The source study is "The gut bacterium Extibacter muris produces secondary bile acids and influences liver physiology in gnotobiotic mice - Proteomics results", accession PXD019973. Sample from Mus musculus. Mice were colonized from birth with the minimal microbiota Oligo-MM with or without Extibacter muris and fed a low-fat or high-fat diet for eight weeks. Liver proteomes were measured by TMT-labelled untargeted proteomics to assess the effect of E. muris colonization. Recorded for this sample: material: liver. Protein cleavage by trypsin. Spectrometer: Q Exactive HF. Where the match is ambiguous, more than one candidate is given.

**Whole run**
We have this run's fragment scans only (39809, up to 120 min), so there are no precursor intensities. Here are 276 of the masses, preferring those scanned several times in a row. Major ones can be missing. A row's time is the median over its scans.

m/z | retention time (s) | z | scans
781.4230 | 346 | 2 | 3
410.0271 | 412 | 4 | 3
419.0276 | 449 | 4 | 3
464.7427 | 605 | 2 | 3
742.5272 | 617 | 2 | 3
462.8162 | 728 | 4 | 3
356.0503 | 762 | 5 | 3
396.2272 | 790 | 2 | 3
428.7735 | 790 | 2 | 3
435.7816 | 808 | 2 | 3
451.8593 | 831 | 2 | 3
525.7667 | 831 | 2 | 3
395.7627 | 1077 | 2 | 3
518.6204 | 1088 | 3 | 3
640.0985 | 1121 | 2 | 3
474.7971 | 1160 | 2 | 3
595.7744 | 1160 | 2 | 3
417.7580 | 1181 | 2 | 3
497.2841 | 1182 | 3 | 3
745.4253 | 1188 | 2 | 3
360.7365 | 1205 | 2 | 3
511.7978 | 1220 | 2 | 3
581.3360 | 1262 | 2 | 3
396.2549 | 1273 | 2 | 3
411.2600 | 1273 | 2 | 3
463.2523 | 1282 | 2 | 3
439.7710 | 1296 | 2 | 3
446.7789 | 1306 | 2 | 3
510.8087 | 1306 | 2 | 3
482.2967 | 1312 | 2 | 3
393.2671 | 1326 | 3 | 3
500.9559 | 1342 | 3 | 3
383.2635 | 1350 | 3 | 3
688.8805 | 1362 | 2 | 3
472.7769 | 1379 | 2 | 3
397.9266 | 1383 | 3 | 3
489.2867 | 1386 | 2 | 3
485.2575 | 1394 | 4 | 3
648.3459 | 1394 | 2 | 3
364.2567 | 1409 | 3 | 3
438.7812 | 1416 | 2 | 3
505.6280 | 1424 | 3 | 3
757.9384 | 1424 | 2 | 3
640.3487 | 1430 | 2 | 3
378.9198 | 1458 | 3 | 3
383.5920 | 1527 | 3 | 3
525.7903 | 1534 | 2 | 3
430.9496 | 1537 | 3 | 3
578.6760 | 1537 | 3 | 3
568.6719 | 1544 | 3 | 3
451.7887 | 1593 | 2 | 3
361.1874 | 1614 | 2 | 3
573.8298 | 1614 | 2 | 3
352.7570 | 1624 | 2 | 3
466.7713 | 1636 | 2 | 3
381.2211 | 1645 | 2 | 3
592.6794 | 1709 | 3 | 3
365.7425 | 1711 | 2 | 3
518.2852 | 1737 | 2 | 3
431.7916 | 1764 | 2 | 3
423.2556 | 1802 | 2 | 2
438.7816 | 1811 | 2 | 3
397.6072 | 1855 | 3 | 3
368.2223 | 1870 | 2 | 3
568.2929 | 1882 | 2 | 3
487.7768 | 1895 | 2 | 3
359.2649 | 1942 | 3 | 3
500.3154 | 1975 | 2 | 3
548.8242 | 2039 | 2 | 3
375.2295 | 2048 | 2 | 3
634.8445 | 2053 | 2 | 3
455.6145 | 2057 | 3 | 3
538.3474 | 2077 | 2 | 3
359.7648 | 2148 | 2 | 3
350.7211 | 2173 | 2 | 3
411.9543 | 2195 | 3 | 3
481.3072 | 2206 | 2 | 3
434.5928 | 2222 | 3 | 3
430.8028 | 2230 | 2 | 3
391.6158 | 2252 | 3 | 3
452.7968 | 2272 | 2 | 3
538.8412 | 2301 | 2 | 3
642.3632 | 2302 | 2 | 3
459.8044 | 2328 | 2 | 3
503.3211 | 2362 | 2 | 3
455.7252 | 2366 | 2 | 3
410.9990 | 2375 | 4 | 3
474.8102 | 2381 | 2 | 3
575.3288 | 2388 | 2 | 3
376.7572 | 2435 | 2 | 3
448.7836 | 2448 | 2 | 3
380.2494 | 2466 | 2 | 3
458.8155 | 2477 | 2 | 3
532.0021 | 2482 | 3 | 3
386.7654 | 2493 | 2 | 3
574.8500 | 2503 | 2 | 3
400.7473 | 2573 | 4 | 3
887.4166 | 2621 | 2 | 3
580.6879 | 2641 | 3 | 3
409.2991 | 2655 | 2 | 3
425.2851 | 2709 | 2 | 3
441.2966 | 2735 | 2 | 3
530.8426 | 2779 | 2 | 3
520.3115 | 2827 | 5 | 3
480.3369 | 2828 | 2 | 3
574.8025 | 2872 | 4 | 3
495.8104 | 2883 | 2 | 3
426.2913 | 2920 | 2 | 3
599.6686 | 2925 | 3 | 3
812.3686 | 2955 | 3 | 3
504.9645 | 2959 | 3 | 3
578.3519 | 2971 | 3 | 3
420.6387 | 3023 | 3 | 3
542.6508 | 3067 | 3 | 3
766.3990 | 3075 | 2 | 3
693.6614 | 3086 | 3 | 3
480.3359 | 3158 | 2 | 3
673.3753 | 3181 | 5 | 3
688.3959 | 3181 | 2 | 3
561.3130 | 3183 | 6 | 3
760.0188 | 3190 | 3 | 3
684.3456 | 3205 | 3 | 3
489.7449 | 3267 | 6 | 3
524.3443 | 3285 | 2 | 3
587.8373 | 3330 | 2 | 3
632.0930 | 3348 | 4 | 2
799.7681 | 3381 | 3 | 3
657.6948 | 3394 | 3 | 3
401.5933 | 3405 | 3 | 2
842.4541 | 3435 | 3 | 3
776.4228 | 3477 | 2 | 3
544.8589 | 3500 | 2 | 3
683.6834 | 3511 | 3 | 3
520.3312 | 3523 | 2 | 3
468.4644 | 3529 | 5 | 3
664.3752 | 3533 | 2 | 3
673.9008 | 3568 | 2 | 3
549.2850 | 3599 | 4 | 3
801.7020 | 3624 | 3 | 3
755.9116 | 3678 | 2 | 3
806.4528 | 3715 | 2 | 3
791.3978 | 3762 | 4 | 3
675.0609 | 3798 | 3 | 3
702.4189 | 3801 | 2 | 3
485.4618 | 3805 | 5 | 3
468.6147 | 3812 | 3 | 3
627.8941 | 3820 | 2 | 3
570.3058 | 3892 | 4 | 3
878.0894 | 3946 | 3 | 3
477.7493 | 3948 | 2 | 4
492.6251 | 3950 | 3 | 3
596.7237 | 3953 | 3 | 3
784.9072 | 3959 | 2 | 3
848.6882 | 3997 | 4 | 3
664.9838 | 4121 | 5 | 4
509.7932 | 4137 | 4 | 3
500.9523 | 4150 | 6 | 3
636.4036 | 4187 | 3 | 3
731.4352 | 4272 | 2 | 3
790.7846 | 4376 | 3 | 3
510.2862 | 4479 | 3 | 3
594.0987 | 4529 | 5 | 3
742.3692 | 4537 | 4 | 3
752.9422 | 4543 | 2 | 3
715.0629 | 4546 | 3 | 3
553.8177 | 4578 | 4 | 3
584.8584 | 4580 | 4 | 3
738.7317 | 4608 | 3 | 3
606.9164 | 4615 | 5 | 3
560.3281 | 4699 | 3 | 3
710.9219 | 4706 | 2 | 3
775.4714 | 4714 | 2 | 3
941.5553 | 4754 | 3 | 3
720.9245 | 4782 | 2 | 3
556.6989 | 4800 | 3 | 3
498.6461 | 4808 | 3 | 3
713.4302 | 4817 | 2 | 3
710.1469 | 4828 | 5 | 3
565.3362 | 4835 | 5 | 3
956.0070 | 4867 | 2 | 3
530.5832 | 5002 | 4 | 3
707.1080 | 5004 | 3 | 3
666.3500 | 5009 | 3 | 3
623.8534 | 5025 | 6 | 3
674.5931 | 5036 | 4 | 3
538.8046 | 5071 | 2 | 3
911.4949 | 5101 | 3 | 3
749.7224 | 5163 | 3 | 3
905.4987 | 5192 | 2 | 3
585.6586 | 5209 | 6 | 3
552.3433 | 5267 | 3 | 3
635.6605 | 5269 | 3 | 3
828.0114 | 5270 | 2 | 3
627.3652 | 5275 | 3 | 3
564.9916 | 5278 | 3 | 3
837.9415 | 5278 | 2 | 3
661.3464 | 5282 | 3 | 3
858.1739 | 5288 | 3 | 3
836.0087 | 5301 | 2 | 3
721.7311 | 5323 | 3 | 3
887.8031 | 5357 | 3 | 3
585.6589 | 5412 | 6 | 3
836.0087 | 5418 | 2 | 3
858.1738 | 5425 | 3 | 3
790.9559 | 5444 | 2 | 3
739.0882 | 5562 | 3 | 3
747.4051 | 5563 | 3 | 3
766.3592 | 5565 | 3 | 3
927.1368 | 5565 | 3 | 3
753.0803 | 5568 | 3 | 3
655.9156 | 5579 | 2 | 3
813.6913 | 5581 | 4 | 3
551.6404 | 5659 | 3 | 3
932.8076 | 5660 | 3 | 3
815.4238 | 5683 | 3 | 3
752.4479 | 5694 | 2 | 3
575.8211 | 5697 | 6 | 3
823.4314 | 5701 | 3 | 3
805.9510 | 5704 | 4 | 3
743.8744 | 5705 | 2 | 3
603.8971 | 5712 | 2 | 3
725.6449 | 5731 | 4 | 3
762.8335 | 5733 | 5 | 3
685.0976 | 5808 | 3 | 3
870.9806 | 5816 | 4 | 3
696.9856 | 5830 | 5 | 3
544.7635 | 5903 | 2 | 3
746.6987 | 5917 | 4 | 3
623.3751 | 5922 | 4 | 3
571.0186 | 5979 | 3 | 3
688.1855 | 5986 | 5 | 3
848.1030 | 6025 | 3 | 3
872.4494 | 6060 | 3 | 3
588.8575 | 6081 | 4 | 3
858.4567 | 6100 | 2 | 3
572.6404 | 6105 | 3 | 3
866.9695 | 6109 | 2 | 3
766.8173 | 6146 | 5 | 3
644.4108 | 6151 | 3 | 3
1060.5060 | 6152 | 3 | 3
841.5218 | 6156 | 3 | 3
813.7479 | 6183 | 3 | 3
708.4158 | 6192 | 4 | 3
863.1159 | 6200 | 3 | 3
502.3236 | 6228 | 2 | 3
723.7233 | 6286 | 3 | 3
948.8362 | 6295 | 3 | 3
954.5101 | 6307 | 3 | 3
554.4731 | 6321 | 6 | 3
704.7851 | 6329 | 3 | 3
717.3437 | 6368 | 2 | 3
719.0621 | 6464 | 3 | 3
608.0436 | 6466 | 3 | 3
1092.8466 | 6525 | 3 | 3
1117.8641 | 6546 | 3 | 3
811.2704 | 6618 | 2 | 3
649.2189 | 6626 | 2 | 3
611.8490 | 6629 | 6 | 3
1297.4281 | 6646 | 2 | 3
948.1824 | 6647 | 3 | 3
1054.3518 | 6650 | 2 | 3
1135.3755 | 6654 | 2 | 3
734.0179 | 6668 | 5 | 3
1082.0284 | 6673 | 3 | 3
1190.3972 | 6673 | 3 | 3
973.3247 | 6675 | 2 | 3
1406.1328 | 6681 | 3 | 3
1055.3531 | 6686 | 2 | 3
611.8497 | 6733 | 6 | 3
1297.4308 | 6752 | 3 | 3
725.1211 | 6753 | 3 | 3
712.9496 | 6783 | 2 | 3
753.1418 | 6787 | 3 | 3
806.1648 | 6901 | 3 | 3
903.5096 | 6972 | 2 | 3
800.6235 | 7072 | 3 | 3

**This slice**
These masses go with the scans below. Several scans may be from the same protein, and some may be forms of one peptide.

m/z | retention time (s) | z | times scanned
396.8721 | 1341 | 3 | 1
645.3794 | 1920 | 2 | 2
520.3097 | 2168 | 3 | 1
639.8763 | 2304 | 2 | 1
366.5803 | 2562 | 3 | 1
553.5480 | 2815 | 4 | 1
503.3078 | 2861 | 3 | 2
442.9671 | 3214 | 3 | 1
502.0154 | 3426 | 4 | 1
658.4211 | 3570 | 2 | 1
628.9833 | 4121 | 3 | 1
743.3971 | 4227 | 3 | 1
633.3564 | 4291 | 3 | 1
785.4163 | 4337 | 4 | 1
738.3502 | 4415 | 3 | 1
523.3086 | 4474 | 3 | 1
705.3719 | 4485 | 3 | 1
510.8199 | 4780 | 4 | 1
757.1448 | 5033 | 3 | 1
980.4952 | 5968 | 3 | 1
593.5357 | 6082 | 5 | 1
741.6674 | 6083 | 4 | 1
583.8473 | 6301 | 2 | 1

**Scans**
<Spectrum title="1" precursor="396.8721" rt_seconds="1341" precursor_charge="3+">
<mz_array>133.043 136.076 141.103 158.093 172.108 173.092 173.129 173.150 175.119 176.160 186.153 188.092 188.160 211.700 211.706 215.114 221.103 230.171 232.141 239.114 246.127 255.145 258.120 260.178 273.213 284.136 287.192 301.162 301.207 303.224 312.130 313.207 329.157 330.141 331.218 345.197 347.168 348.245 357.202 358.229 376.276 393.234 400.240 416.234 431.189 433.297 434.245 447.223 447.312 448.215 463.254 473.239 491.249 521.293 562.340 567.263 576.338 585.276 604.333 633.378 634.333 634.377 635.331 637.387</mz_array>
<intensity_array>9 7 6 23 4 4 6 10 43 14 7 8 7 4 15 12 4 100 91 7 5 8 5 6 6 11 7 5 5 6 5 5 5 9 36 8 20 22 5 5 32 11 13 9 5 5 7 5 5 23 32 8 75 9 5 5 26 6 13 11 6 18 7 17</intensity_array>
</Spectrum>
Ions assigned:
ion	m/z
y1	175.119
y2	232.141
y3	347.168
y4	448.215
y5	585.276
b1	331.218
b2	491.249
b3	604.333
y1-NH3	158.093
y2-NH3	215.114
y3-H2O	329.157
y3-NH3	330.141
y4-NH3	431.189
y5-H2O	567.263
y5-H2O++	284.136
b2-H2O	473.239
a1	303.224
a2	463.254
a3	576.338
int(HT-H2O)	221.103
int(HT)	239.114
imm(C(cam))	133.043
whole tag	230.171
Putative IDs:
#1 [TMT6plex]-TC[Carbamidomethyl]IHTN[Deamidated]GR (prob. 0.99)
Source protein: Cathepsin B (Ctsb, P10605)

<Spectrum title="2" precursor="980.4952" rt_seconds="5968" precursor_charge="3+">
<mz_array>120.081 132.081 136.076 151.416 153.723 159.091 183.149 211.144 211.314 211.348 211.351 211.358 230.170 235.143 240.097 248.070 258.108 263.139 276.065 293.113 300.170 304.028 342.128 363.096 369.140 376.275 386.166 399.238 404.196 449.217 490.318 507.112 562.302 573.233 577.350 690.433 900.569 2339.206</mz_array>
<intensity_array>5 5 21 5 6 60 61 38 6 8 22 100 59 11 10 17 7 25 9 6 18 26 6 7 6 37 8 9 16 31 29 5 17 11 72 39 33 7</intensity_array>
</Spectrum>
Ions assigned:
ion	m/z
y1	376.275
y2	490.318
y3	577.350
y4	690.433
y6	900.569
b2	263.139
b3	449.217
b4	562.302
a2	235.143
int(PL-CO)	183.149
int(PL)	211.144
int(EQ-H2O)	240.097
int(SC[Carbamidomethyl])	248.070
int(EQ)	258.108
int(C[Carbamidomethyl]D)	276.065
int(YE)	293.113
int(WL)	300.170
int(DEP)	342.128
int(SC[Carbamidomethyl]D)	363.096
int(QEQ)	386.166
int(VWL)	399.238
int(PLSC[Carbamidomethyl]D)	573.233
imm(Y)	136.076
imm(W)	159.091
whole tag	230.170
Putative IDs:
#1 YVWLVYEQEQPLSC[Carbamidomethyl]DEPILSNK[TMT6plex] (prob. 0.90)
Source protein: Phosphatidylethanolamine-binding protein 1 (Pebp1, P70296)

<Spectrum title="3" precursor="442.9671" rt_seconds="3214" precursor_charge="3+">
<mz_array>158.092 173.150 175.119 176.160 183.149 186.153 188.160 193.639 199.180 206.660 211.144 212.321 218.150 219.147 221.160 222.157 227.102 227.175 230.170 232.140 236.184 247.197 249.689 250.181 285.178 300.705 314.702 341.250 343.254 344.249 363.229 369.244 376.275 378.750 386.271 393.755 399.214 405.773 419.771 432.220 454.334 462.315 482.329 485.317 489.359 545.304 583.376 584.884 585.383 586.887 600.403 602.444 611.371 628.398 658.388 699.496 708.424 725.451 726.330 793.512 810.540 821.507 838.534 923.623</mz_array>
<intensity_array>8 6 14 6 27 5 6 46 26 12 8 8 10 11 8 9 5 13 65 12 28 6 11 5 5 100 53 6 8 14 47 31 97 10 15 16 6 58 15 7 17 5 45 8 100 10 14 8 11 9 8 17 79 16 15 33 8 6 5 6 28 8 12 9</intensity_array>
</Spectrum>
Ions assigned:
ion	m/z
y1	376.275
y2	489.359
y3	602.444
y4	699.496
b1	386.271
b1++	193.639
b2++	250.181
b3	628.398
b3++	314.702
b4	725.451
b4++	363.229
b5	838.534
b5++	419.771
b2-NH3	482.329
b3-NH3	611.371
b4-NH3	708.424
b5-NH3	821.507
a3	600.403
a5	810.540
int(PI-CO)	183.149
int(II-CO)	199.180
int(PI)	211.144
int(EP)	227.102
int(II)	227.175
whole tag	230.170
Putative IDs:
#1 [TMT6plex]-RLEPIIK[TMT6plex] (prob. 0.99)
Source protein: Aldehyde oxidase 3 (Aox3, G3X982)

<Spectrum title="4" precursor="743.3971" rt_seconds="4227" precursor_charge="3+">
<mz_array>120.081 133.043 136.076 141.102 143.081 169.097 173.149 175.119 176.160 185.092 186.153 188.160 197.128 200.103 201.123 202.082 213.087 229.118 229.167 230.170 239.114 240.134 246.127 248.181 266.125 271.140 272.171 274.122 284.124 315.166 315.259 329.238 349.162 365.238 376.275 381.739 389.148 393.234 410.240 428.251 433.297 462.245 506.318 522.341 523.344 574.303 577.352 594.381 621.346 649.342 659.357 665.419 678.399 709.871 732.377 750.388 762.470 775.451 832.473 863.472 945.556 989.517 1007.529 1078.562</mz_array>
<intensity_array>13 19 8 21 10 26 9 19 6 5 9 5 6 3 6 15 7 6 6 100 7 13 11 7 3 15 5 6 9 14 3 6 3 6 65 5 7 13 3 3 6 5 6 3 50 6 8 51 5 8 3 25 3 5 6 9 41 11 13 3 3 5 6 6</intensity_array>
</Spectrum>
Ions assigned:
ion	m/z
y1	376.275
y2	523.344
y3	594.381
y4	665.419
y5	762.470
y5++	381.739
b2	143.081
b3	271.140
b7	649.342
b8	750.388
b9	863.472
b11	1007.529
b12	1078.562
y2-NH3	506.318
y3-NH3	577.352
b8-H2O	732.377
b11-H2O	989.517
a7	621.346
int(PA-CO)	141.102
int(PA)	169.097
int(DP-CO)	185.092
int(AQ)	200.103
int(LS)	201.123
int(DP)	213.087
int(LD)	229.118
int(HT)	239.114
int(PAA)	240.134
int(C[Carbamidomethyl]L-CO)	246.127
int(GAH)	266.125
int(C[Carbamidomethyl]L)	274.122
int(DPA)	284.124
int(C[Carbamidomethyl]LD)	389.148
imm(F)	120.081
imm(C(cam))	133.043
whole tag	230.170
Putative IDs:
#1 AAQIGAHTLSGAC[Carbamidomethyl]LDPAAFK[TMT6plex] (prob. 0.99)
Source protein: Electron transfer flavoprotein-ubiquinone oxidoreductase, mitochondrial (Etfdh, Q921G7)

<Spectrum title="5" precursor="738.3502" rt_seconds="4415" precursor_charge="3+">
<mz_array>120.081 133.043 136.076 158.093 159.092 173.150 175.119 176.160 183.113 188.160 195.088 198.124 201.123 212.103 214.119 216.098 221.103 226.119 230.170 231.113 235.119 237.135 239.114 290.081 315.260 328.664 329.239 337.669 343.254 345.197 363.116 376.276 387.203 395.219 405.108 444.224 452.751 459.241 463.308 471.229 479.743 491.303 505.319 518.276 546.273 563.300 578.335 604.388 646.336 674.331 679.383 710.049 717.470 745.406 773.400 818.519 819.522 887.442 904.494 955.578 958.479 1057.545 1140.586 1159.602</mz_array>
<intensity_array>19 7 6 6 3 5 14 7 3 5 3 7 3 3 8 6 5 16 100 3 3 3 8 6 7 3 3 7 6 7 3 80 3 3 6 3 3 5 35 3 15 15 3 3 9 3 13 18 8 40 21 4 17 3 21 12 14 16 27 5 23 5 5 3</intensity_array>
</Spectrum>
Ions assigned:
ion	m/z
y1	376.276
y2	463.308
y3	578.335
y4	679.383
y6	904.494
y6++	452.751
b3	363.116
y5-H2O++	395.219
int(C[Carbamidomethyl]ED)	405.108
imm(F)	120.081
imm(C(cam))	133.043
whole tag	230.170
Putative IDs:
#1 MAC[Carbamidomethyl]EDQFTNLVPQTDSK[TMT6plex] (prob. 0.85)
Source protein: Aldehyde oxidase 3 (Aox3, G3X982)

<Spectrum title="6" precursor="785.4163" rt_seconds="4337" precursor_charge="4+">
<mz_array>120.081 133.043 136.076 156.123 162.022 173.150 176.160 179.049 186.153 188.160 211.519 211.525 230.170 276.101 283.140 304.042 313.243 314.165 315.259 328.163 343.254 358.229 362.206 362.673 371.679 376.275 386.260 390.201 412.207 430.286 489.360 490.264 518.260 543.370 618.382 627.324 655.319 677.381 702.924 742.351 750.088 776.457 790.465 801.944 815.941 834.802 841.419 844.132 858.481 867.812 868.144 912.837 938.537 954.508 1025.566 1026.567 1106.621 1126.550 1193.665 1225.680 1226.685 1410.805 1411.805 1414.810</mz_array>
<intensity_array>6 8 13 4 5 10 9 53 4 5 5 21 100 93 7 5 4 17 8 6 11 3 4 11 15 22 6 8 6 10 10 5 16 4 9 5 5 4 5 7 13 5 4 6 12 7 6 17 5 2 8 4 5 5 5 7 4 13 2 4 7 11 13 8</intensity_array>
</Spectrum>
Ions assigned:
ion	m/z
y1	179.049
y2	276.101
b1	390.201
b2	518.260
b3	655.319
b3++	328.163
b4	742.351
b4++	371.679
b5	841.419
b6	954.508
b8	1126.550
b10++	815.941
b13+++	750.088
b16+++	844.132
b17+++	867.812
b4-H2O++	362.673
b5-H2O++	412.207
a1	362.206
a2	490.264
a3	627.324
int(PGQ)	283.140
int(K[TMT6plex]PY)	618.382
int(GDFK[TMT6plex])	677.381
imm(F)	120.081
imm(C(cam))	133.043
imm(Y)	136.076
whole tag	230.170
Putative IDs:
#1 [TMT6plex]-C[Carbamidomethyl]QHSVLGDFK[TMT6plex]PYK[TMT6plex]PGQAYVPC[Carbamidomethyl] (prob. 0.99)
Source protein: Glycine N-methyltransferase (Gnmt, Q9QXF8)

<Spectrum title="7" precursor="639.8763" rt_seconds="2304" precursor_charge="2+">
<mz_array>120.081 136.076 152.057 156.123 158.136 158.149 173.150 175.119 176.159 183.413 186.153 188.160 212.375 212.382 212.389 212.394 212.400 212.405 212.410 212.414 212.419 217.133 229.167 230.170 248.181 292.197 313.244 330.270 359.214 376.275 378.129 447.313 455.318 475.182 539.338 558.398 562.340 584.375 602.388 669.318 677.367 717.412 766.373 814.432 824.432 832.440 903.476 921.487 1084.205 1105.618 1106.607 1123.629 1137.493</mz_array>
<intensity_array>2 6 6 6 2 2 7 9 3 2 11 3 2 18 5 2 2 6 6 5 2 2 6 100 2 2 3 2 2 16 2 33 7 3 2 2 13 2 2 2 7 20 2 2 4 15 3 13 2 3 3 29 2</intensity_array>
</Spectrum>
Ions assigned:
ion	m/z
y1	376.275
y2	447.313
y3	562.340
y4	677.367
y5	824.432
y6	921.487
b2	455.318
b3	602.388
b4	717.412
b4++	359.214
b5	832.440
b6	903.476
b3-H2O	584.375
b5-H2O	814.432
a1	330.270
int(FDD)	378.129
int(PFDD)	475.182
imm(F)	120.081
whole tag	230.170
Putative IDs:
#1 K[TMT6plex]PFDDAK[TMT6plex] (prob. 0.70)
#2 [TMT6plex]-KPFDDAK[TMT6plex] (prob. 0.20)
Localization is not certain.
Source protein: Glutathione S-transferase A3 (Gsta3, P30115)

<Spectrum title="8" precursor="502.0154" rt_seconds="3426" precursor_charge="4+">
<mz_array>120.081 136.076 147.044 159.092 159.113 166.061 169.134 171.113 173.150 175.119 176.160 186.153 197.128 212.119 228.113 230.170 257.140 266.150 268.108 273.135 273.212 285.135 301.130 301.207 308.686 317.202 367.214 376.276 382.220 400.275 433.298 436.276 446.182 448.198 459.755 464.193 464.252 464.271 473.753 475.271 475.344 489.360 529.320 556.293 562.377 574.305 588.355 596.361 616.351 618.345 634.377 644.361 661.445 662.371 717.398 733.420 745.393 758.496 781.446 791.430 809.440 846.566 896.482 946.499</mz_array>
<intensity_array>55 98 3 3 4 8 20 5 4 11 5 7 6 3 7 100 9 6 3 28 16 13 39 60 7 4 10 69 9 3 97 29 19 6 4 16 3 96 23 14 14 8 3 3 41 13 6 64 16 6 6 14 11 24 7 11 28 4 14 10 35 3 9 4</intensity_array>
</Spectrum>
Ions assigned:
ion	m/z
y1	376.276
y2	433.298
y3	596.361
y4	733.420
y4++	367.214
y5	896.482
b1	301.207
b2	464.271
b4	662.371
b5	809.440
b6	946.499
b6++	473.753
b4-H2O	644.361
b5-H2O	791.430
a1	273.212
a2	436.276
a4	634.377
a5	781.446
int(FH-CO)	257.140
int(HY-CO)	273.135
int(FH)	285.135
int(HY)	301.130
int(FHY)	448.198
int(HYY)	464.193
imm(F)	120.081
imm(Y)	136.076
whole tag	230.170
Putative IDs:
#1 [TMT6plex]-AYPTFHYYHYGK[TMT6plex] (prob. 0.99)
Source protein: Protein disulfide-isomerase A5 (Pdia5, Q921X9)
Probably co-isolated: [TMT6plex]-SGEIEPVSVK[TMT6plex], 3+, precursor 501.63. Ions: y2 475.344, y3 562.377, b4 616.351, y4 661.445, b5 745.393, y5 758.496

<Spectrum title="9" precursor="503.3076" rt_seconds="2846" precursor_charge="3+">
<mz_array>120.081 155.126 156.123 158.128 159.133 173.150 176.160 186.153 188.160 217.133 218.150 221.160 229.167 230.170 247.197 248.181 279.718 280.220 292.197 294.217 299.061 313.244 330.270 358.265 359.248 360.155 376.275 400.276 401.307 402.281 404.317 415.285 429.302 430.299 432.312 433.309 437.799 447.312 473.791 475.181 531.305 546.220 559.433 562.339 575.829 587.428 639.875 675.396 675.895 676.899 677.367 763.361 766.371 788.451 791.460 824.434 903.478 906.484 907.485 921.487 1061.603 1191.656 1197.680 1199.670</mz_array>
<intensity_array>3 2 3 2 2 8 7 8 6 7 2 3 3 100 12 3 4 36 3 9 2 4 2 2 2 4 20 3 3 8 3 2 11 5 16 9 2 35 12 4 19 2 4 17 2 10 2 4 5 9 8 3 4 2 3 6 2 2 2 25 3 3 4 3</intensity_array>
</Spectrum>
Ions assigned:
ion	m/z
y1	376.275
y2	447.312
y3	562.339
y4	677.367
y5	824.434
y6	921.487
b1	587.428
b1++	294.217
b4++	473.791
b5	1061.603
b5++	531.305
y1-H2O	358.265
y1-NH3	359.248
y2-H2O	429.302
y6-H2O	903.478
a1	559.433
int(PFD)	360.155
int(PFDD)	475.181
int(PFDDA)	546.220
imm(F)	120.081
whole tag	230.170
Putative IDs:
#1 [TMT6plex]-K[TMT6plex]PFDDAK[TMT6plex] (prob. 0.99)
Source protein: Glutathione S-transferase A3 (Gsta3, P30115)

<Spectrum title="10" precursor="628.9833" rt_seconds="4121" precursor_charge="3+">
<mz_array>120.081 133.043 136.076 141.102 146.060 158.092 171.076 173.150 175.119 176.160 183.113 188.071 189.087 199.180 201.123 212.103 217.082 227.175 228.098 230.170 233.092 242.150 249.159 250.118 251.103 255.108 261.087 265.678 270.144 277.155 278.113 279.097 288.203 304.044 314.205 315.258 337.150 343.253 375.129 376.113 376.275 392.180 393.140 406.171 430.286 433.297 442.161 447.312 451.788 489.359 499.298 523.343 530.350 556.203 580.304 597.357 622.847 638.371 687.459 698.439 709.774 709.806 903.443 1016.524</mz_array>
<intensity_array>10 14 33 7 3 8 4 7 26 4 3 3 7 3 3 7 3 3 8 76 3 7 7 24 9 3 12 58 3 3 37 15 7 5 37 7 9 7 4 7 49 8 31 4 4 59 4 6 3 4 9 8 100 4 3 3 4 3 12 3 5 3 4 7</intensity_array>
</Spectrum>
Ions assigned:
ion	m/z
y1	376.275
y2	433.297
y3	530.350
y3++	265.678
y4++	314.205
y5	698.439
b2	278.113
b3	393.140
b4	556.203
b2-NH3	261.087
b3-H2O	375.129
b3-NH3	376.113
a2	250.118
int(ST-H2O)	171.076
int(LS-H2O)	183.113
int(ST)	189.087
int(IL-CO)	199.180
int(LS)	201.123
int(IL)	227.175
int(YI-CO)	249.159
int(YD-CO)	251.103
int(YI)	277.155
int(YD)	279.097
int(DYI)	392.180
int(YDY)	442.161
imm(C(cam))	133.043
imm(Y)	136.076
whole tag	230.170
Putative IDs:
#1 NYDYILSTGC[Carbamidomethyl]APPGK[TMT6plex] (prob. 0.99)
Source protein: Glycine N-methyltransferase (Gnmt, Q9QXF8)

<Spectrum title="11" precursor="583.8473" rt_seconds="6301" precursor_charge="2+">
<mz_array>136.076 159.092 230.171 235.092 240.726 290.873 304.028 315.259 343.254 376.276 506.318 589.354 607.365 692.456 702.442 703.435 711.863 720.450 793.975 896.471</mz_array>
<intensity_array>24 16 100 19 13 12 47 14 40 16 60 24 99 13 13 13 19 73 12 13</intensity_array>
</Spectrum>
Ions assigned:
ion	m/z
y2	235.092
b1	343.254
b2	506.318
b3	607.365
b4	720.450
b3-H2O	589.354
b4-H2O	702.442
a1	315.259
a4	692.456
imm(Y)	136.076
whole tag	230.171
Putative IDs:
#1 [TMT6plex]-LYTLVLTD (prob. 0.90)
#2 [TMT6plex]-LYTLVITD (prob. 0.05)
Leucine and isoleucine cannot be told apart here.
Source protein: Phosphatidylethanolamine-binding protein 1 (Pebp1, P70296) (or a close relative)

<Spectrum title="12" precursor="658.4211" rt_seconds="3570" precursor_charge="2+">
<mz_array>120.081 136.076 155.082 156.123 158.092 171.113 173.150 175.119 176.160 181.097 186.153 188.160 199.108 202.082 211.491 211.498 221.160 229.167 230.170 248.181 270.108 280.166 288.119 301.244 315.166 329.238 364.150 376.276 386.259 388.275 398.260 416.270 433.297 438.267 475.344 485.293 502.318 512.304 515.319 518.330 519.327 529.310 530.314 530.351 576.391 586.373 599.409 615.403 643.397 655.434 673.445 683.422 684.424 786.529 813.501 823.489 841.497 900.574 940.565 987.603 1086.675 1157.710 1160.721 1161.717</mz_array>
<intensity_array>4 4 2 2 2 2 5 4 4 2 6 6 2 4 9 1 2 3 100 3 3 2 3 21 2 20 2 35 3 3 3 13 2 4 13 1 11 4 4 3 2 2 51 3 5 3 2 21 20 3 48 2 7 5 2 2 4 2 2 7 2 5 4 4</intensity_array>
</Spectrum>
Ions assigned:
ion	m/z
y1	376.276
y2	475.344
y3	576.391
y4	673.445
y5	786.529
y6	900.574
y7	987.603
b1	329.238
b2	416.270
b3	530.314
b4	643.397
b6	841.497
b7	940.565
y4-H2O	655.434
b2-H2O	398.260
b3-H2O	512.304
b6-H2O	823.489
a1	301.244
a2	388.275
a3	502.318
a4	615.403
a6	813.501
int(PT-CO)	171.113
int(PT-H2O)	181.097
int(PT)	199.108
int(SN)	202.082
int(SNL)	315.166
whole tag	230.170
Putative IDs:
#1 [TMT6plex]-VSNLPTVK[TMT6plex] (prob. 0.99)
Source protein: Glutathione S-transferase A3 (Gsta3, P30115)

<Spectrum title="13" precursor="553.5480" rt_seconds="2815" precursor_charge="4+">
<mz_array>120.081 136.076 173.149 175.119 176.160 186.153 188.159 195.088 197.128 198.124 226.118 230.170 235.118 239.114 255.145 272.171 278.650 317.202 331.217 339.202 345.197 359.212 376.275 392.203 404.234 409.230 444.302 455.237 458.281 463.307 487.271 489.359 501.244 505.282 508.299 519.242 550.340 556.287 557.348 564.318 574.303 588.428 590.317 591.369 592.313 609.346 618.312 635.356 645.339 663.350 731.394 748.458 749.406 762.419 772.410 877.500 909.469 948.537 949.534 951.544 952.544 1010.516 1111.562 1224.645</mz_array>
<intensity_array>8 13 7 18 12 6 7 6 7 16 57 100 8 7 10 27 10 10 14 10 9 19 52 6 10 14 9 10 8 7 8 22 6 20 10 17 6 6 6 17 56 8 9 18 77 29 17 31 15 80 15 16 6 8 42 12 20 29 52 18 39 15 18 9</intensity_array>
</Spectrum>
Ions assigned:
ion	m/z
y1	175.119
y2	272.171
y3	409.230
y4	508.299
y5	609.346
y6	772.410
y7	909.469
y7++	455.237
y8	1010.516
y9	1111.562
y9++	556.287
y10	1224.645
b1	317.202
b2	404.234
b3	505.282
b4	592.313
b5	663.350
b6	762.419
y2-NH3	255.145
y3-NH3	392.203
b3-H2O	487.271
b4-H2O	574.303
b5-H2O	645.339
a4	564.318
a5	635.356
int(VP)	197.128
int(PQ-CO)	198.124
int(PQ)	226.118
int(HP)	235.118
int(TH)	239.114
int(PQI)	339.202
int(HYTV)	501.244
imm(Y)	136.076
whole tag	230.170
Putative IDs:
#1 [TMT6plex]-SSTSAVPQITTHYTVHPR (prob. 0.99)
Source protein: Electron transfer flavoprotein-ubiquinone oxidoreductase, mitochondrial (Etfdh, Q921G7)

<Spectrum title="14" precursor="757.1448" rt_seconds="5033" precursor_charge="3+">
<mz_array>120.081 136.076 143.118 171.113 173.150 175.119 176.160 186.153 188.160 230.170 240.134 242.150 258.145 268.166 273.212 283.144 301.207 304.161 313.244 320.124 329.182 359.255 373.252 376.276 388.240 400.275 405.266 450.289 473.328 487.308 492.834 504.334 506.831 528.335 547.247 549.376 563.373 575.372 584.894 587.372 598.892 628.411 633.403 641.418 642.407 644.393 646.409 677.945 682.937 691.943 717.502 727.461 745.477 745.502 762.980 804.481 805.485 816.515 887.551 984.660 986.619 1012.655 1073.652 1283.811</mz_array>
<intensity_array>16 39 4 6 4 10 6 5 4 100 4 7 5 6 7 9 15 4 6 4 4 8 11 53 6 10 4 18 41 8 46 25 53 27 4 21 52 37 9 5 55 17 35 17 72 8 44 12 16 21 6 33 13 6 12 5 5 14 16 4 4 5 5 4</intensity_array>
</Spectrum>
Ions assigned:
ion	m/z
y1	376.276
y2	504.334
y3	575.372
y4	646.409
y5	745.477
y6	816.515
y7	887.551
y8	986.619
y9	1073.652
b1	301.207
b2	388.240
b3	745.502
b3++	373.252
b5++	450.289
b6	1012.655
b6++	506.831
b7++	563.373
b8++	598.892
b9	1283.811
b9++	642.407
b10++	691.943
b11++	727.461
b12++	762.980
y2-NH3	487.308
b9-H2O++	633.403
b10-H2O++	682.937
a1	273.212
a3	717.502
a6	984.660
int(GL-CO)	143.118
int(GL)	171.113
int(ASV-H2O)	240.134
int(VAA)	242.150
int(ASV)	258.145
int(PGL)	268.166
int(ASVA)	329.182
whole tag	230.170
Putative IDs:
#1 [TMT6plex]-ASK[TMT6plex]PGLLASVAAVAAQK[TMT6plex] (prob. 0.99)
Source protein: Aldehyde oxidase 3 (Aox3, G3X982)

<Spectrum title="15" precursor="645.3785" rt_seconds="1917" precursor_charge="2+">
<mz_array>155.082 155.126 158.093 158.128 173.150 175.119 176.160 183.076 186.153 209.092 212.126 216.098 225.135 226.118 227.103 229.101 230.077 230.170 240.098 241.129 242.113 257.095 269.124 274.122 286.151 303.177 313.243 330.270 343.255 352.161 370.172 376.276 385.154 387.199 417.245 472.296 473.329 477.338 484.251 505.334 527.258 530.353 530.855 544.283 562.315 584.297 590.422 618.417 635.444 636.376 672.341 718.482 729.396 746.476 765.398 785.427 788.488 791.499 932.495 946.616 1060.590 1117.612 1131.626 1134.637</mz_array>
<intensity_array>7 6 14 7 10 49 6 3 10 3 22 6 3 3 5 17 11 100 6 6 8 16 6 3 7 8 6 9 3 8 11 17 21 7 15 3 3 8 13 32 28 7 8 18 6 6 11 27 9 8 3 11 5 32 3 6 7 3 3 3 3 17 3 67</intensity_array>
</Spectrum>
Ions assigned:
ion	m/z
y1	175.119
y2	303.177
y5	544.283
y6	672.341
y7	785.427
y8	932.495
b2	505.334
b3	618.417
b4	746.476
y1-NH3	158.093
y2-NH3	286.151
y5-NH3	527.258
a1	330.270
a2	477.338
a3	590.422
a4	718.482
precursor-H2O++	636.376
int(PGS)	242.113
int(QPGS)	370.172
whole tag	230.170
Putative IDs:
#1 K[TMT6plex]FLQPGSQR (prob. 0.60)
#2 [TMT6plex]-KFLQPGSQR (prob. 0.25)
Localization is not certain.
Source protein: Glutathione S-transferase A3 (Gsta3, P30115) (or a close relative)

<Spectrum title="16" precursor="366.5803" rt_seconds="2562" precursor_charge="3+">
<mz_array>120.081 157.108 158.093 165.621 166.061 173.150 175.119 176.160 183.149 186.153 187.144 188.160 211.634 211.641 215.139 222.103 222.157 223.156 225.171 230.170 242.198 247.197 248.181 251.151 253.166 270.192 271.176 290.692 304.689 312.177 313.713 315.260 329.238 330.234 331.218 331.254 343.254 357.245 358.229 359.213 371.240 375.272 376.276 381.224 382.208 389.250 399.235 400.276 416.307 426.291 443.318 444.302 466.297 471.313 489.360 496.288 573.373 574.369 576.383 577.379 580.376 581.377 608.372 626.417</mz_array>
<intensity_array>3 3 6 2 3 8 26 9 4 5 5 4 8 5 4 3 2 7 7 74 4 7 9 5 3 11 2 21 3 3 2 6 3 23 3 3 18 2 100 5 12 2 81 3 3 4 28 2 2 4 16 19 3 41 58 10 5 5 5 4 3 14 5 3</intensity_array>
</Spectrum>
Compared with scan 3, this peptide measures about 229.16 Da lighter. The peaks in common include that scan's y1 and y2. Moved by the same mass: that scan's b3 to 399.235, b4 to 496.288.
Ions assigned:
ion	m/z
y1	376.276
y2	489.360
y6++	471.313
b2	270.192
b3	399.235
b4	496.288
b2-NH3	253.166
b3-H2O	381.224
b3-NH3	382.208
a2	242.198
a3	371.240
whole tag	230.170
Putative IDs:
#1 RLEPIIK[TMT6plex] (prob. 0.99)
Source protein: Aldehyde oxidase 3 (Aox3, G3X982)

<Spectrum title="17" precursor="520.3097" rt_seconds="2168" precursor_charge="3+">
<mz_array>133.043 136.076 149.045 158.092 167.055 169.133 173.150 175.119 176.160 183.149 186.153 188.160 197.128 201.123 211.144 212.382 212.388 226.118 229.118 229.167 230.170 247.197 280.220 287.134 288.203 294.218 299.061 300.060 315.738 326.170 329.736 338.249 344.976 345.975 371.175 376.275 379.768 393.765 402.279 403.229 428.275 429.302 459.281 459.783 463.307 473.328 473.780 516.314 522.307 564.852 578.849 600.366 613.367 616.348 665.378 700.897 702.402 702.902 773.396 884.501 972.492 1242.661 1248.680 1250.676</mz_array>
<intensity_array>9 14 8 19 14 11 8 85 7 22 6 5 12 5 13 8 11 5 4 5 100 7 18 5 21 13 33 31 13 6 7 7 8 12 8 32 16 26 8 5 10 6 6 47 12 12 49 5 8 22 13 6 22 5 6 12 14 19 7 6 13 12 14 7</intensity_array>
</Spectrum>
Ions assigned:
ion	m/z
y1	175.119
y3	403.229
y4	516.314
y5	613.367
y6	773.396
y8	972.492
b1++	294.218
b2++	329.736
b3++	393.765
b4++	473.780
b5++	522.307
b6++	578.849
y1-NH3	158.092
y2-NH3	287.134
int(C[Carbamidomethyl]PI)	371.175
imm(C(cam))	133.043
whole tag	230.170
Putative IDs:
#1 [TMT6plex]-K[TMT6plex]AQC[Carbamidomethyl]PIVER (prob. 0.99)
Source protein: Small ribosomal subunit protein uS7 (Rps5, P97461)

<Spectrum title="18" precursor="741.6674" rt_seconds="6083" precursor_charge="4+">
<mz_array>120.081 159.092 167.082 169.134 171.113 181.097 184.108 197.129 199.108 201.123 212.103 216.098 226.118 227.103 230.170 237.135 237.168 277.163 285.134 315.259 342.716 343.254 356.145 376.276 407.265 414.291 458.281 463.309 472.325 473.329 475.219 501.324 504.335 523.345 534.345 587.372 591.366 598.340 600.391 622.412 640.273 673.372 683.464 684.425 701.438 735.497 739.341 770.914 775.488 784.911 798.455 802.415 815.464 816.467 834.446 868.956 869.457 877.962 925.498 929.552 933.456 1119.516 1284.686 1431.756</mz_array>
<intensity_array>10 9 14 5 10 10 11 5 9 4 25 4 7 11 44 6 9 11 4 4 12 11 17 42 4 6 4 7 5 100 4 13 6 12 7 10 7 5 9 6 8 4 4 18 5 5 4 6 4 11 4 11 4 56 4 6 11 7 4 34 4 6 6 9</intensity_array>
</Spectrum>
Ions assigned:
ion	m/z
y1	376.276
y2	473.329
y2++	237.168
y3	587.372
y4	684.425
y4++	342.716
b1	343.254
b2	414.291
b3	501.324
b4	600.391
b5	701.438
b6	816.467
b7	929.552
b10	1284.686
b11	1431.756
b12++	784.911
b13++	834.446
b14++	877.962
b6-H2O	798.455
b14-H2O++	868.956
b15-H2O++	925.498
a1	315.259
int(TP-CO)	171.113
int(TP-H2O)	181.097
int(PN-CO)	184.108
int(TP)	199.108
int(VT)	201.123
int(PN)	212.103
int(PE)	227.103
int(HV)	237.135
int(FH)	285.134
int(PEE)	356.145
int(PEEFH)	640.273
int(PEEFHV)	739.341
imm(F)	120.081
whole tag	230.170
b14-H2O++ M+1	869.457
Putative IDs:
#1 [TMT6plex]-IASVTDIPEEFHVSLLTPTPNPK[TMT6plex] (prob. 0.99)
Source protein: Aldehyde oxidase 3 (Aox3, G3X982)

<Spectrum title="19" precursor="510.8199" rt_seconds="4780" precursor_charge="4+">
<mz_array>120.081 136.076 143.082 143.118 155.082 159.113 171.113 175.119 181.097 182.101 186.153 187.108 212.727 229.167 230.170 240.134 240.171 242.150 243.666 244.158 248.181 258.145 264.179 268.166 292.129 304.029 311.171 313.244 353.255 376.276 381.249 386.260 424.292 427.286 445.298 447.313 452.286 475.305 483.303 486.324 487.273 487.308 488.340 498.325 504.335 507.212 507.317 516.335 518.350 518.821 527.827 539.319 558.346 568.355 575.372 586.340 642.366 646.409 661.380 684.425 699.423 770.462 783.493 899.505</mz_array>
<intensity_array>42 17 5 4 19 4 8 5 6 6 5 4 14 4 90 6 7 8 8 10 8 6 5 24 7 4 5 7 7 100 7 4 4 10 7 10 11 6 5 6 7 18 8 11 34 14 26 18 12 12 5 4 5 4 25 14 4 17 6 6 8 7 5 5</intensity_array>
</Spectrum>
Compared with scan 14, the neutral mass is about 229.16 Da lighter. Shared peaks include scan 14's y1, y2, y3 and y4. Moved by the same mass, divided by the ion's charge: that scan's b3 to 516.335, b6 to 783.493, b9++ to 527.827.
Ions assigned:
ion	m/z
y1	376.276
y2	504.335
y3	575.372
y4	646.409
b3	516.335
b6	783.493
b9++	527.827
y2-H2O	486.324
y2-NH3	487.308
y2-NH3++	244.158
y3-NH3	558.346
b3-H2O	498.325
b8-H2O++	475.305
b9-H2O++	518.821
b10-H2O++	568.355
a3	488.340
int(ASV-H2O)	240.134
int(VAA)	242.150
int(ASV)	258.145
int(PGL)	268.166
int(PGLL)	381.249
int(PGLLA)	452.286
int(PGLLAS)	539.319
whole tag	230.170
Putative IDs:
#1 ASK[TMT6plex]PGLLASVAAVAAQK[TMT6plex] (prob. 0.90)
Source protein: Aldehyde oxidase 3 (Aox3, G3X982)

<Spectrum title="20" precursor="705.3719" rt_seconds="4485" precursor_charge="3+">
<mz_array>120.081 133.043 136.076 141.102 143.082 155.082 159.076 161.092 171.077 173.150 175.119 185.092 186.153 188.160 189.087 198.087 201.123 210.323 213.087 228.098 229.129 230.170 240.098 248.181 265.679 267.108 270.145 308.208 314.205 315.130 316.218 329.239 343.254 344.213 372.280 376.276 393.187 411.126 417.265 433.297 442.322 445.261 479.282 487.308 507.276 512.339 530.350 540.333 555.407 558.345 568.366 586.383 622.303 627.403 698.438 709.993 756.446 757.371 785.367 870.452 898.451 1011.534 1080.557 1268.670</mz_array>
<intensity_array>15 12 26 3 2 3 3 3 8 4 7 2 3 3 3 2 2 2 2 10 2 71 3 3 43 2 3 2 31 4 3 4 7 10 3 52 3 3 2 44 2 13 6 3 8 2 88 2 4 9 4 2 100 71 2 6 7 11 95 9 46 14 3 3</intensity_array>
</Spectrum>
Relative to scan 10, the neutral mass is about 229.17 Da heavier. Shared peaks include that scan's y1, y2, y3, y3++, y4++ and y5. Moved by the same mass: scan 10's b2 to 507.276, b3 to 622.303, b4 to 785.367.
Ions assigned:
ion	m/z
y1	376.276
y2	433.297
y3	530.350
y3++	265.679
y4	627.403
y4++	314.205
y5	698.438
b1	344.213
b2	507.276
b3	622.303
b4	785.367
b5	898.451
b6	1011.534
y3-H2O	512.339
b7-H2O	1080.557
a1	316.218
a2	479.282
a4	757.371
a5	870.452
int(PG)	155.082
int(TG)	159.076
int(ST-CO)	161.092
int(ST-H2O)	171.077
int(ST)	189.087
int(LS)	201.123
imm(C(cam))	133.043
imm(Y)	136.076
whole tag	230.170
Putative IDs:
#1 [TMT6plex]-NYDYILSTGC[Carbamidomethyl]APPGK[TMT6plex] (prob. 0.99)
Source protein: Glycine N-methyltransferase (Gnmt, Q9QXF8)

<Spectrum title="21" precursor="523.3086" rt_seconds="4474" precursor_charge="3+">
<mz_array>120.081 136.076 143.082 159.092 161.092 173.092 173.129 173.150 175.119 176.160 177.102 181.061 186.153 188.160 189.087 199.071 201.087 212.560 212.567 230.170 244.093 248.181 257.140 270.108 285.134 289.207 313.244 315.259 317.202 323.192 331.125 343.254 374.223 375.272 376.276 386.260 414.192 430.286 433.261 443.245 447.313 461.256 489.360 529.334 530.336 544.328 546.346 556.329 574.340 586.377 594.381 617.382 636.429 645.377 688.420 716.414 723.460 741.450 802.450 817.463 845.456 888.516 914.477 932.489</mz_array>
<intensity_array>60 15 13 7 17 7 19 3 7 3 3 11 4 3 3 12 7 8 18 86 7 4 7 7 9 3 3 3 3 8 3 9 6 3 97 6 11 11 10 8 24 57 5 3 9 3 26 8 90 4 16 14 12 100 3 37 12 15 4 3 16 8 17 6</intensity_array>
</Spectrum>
Ions assigned:
ion	m/z
y1	376.276
y3	636.429
y4	723.460
b1	317.202
b2	374.223
b3	461.256
b4	574.340
b5	645.377
b6	716.414
b7	845.456
b8	932.489
b3-H2O	443.245
b4-H2O	556.329
b8-H2O	914.477
a1	289.207
a3	433.261
a4	546.346
a5	617.382
a6	688.420
a7	817.463
int(AA)	143.082
int(AE-CO)	173.092
int(AE)	201.087
imm(F)	120.081
whole tag	230.170
Putative IDs:
#1 [TMT6plex]-SGSLAAESIFK[TMT6plex] (prob. 0.98)
Source protein: Electron transfer flavoprotein-ubiquinone oxidoreductase, mitochondrial (Etfdh, Q921G7)

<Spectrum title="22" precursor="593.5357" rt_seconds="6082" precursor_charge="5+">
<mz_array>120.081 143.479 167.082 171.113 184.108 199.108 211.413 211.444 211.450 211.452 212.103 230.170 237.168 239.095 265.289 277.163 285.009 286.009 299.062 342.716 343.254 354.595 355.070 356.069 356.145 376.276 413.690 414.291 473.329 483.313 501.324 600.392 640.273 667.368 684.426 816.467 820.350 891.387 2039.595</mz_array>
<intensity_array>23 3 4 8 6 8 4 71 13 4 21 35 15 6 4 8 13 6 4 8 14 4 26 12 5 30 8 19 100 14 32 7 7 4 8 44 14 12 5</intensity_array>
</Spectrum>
Same neutral mass as scan 18, in a different charge state and at about the same time. Shared peaks include scan 18's b3, b4, b6, y1, y2, y2++, y4 and y4++.
Ions assigned:
ion	m/z
y1	376.276
y2	473.329
y2++	237.168
y4	684.426
y4++	342.716
b1	343.254
b2	414.291
b3	501.324
b4	600.392
b6	816.467
b3-H2O	483.313
int(TP-CO)	171.113
int(PN-CO)	184.108
int(TP)	199.108
int(PN)	212.103
int(PEE)	356.145
int(PEEFH)	640.273
imm(F)	120.081
whole tag	230.170
Putative IDs:
#1 [TMT6plex]-IASVTDIPEEFHVSLLTPTPNPK[TMT6plex] (prob. 0.90)
Source protein: Aldehyde oxidase 3 (Aox3, G3X982)

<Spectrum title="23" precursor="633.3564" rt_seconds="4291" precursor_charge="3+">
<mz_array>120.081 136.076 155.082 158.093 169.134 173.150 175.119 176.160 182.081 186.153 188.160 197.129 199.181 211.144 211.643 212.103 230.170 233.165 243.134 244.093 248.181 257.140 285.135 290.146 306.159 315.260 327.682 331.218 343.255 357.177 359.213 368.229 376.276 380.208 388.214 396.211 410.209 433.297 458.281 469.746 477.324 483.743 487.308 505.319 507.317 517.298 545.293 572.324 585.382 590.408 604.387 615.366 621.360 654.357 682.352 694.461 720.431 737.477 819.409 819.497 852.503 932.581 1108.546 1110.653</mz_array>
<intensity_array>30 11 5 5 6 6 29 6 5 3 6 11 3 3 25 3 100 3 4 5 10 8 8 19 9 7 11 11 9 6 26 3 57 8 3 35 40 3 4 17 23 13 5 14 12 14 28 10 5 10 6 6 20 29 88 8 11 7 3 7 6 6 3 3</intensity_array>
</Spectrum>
Ions assigned:
ion	m/z
y1	376.276
y2	507.317
y3	621.360
y4	720.431
y5	819.497
y6	932.581
b1	359.213
b2	545.293
b3	682.352
b4	819.409
b4++	410.209
b5++	483.743
y6-NH3++	458.281
a1	331.218
a2	517.298
a3	654.357
int(HF-CO)	257.140
int(HF)	285.135
imm(F)	120.081
whole tag	230.170
Putative IDs:
#1 [TMT6plex]-EWHHFLVVNMK[TMT6plex] (prob. 0.99)
Source protein: Phosphatidylethanolamine-binding protein 1 (Pebp1, P70296) (or a close relative)

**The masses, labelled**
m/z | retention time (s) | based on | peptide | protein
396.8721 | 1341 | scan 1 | [TMT6plex]-TC[Carbamidomethyl]IHTN[Deamidated]GR | Ctsb
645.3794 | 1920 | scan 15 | K[TMT6plex]FLQPGSQR (site uncertain) | Gsta3 (or a close relative)
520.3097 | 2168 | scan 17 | [TMT6plex]-K[TMT6plex]AQC[Carbamidomethyl]PIVER | Rps5
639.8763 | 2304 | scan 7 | K[TMT6plex]PFDDAK[TMT6plex] (site uncertain) | Gsta3
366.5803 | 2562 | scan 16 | RLEPIIK[TMT6plex] | Aox3
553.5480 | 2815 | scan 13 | [TMT6plex]-SSTSAVPQITTHYTVHPR | Etfdh
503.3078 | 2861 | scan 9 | [TMT6plex]-K[TMT6plex]PFDDAK[TMT6plex] | Gsta3
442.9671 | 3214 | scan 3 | [TMT6plex]-RLEPIIK[TMT6plex] | Aox3
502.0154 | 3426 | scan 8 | [TMT6plex]-AYPTFHYYHYGK[TMT6plex] | Pdia5
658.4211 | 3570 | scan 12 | [TMT6plex]-VSNLPTVK[TMT6plex] | Gsta3
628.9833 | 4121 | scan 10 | NYDYILSTGC[Carbamidomethyl]APPGK[TMT6plex] | Gnmt
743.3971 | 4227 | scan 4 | AAQIGAHTLSGAC[Carbamidomethyl]LDPAAFK[TMT6plex] | Etfdh
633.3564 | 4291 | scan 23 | [TMT6plex]-EWHHFLVVNMK[TMT6plex] | Pebp1 (or a close relative)
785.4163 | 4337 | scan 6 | [TMT6plex]-C[Carbamidomethyl]QHSVLGDFK[TMT6plex]PYK[TMT6plex]PGQAYVPC[Carbamidomethyl] | Gnmt
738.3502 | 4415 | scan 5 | MAC[Carbamidomethyl]EDQFTNLVPQTDSK[TMT6plex] | Aox3
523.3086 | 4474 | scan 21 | [TMT6plex]-SGSLAAESIFK[TMT6plex] | Etfdh
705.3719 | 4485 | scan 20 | [TMT6plex]-NYDYILSTGC[Carbamidomethyl]APPGK[TMT6plex] | Gnmt
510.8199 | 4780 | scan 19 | ASK[TMT6plex]PGLLASVAAVAAQK[TMT6plex] | Aox3
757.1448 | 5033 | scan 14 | [TMT6plex]-ASK[TMT6plex]PGLLASVAAVAAQK[TMT6plex] | Aox3
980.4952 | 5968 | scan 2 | YVWLVYEQEQPLSC[Carbamidomethyl]DEPILSNK[TMT6plex] | Pebp1
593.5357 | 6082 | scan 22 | [TMT6plex]-IASVTDIPEEFHVSLLTPTPNPK[TMT6plex] | Aox3
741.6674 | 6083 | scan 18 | [TMT6plex]-IASVTDIPEEFHVSLLTPTPNPK[TMT6plex] | Aox3
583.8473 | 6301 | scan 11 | [TMT6plex]-LYTLVLTD | Pebp1 (or a close relative)

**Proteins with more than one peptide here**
- Scans 2, 11 and 23: 3 peptides of Phosphatidylethanolamine-binding protein 1 (Pebp1, P70296). These scans cover residues 63-70, 83-93 and 120-141 of its 187 residues. 2 of the peptides could also come from a close relative.
- Scans 3, 5, 14, 16, 18, 19 and 22: 4 peptides of Aldehyde oxidase 3 (Aox3, G3X982). These scans cover residues 807-823, 1105-1111, 1234-1256 and 1309-1325 of its 1335 residues.
- Scans 4, 13 and 21: 3 peptides of Electron transfer flavoprotein-ubiquinone oxidoreductase, mitochondrial (Etfdh, Q921G7). These scans cover residues 33-50, 105-124 and 405-415 of its 616 residues.
- Scans 6, 10 and 20: 2 peptides of Glycine N-methyltransferase (Gnmt, Q9QXF8). These scans cover residues 177-191 and 263-283 of its 293 residues.
- Scans 7, 9, 12 and 15: 3 peptides of Glutathione S-transferase A3 (Gsta3, P30115). These scans cover residues 188-211 of its 221 residues. 1 of the peptides could also come from a close relative.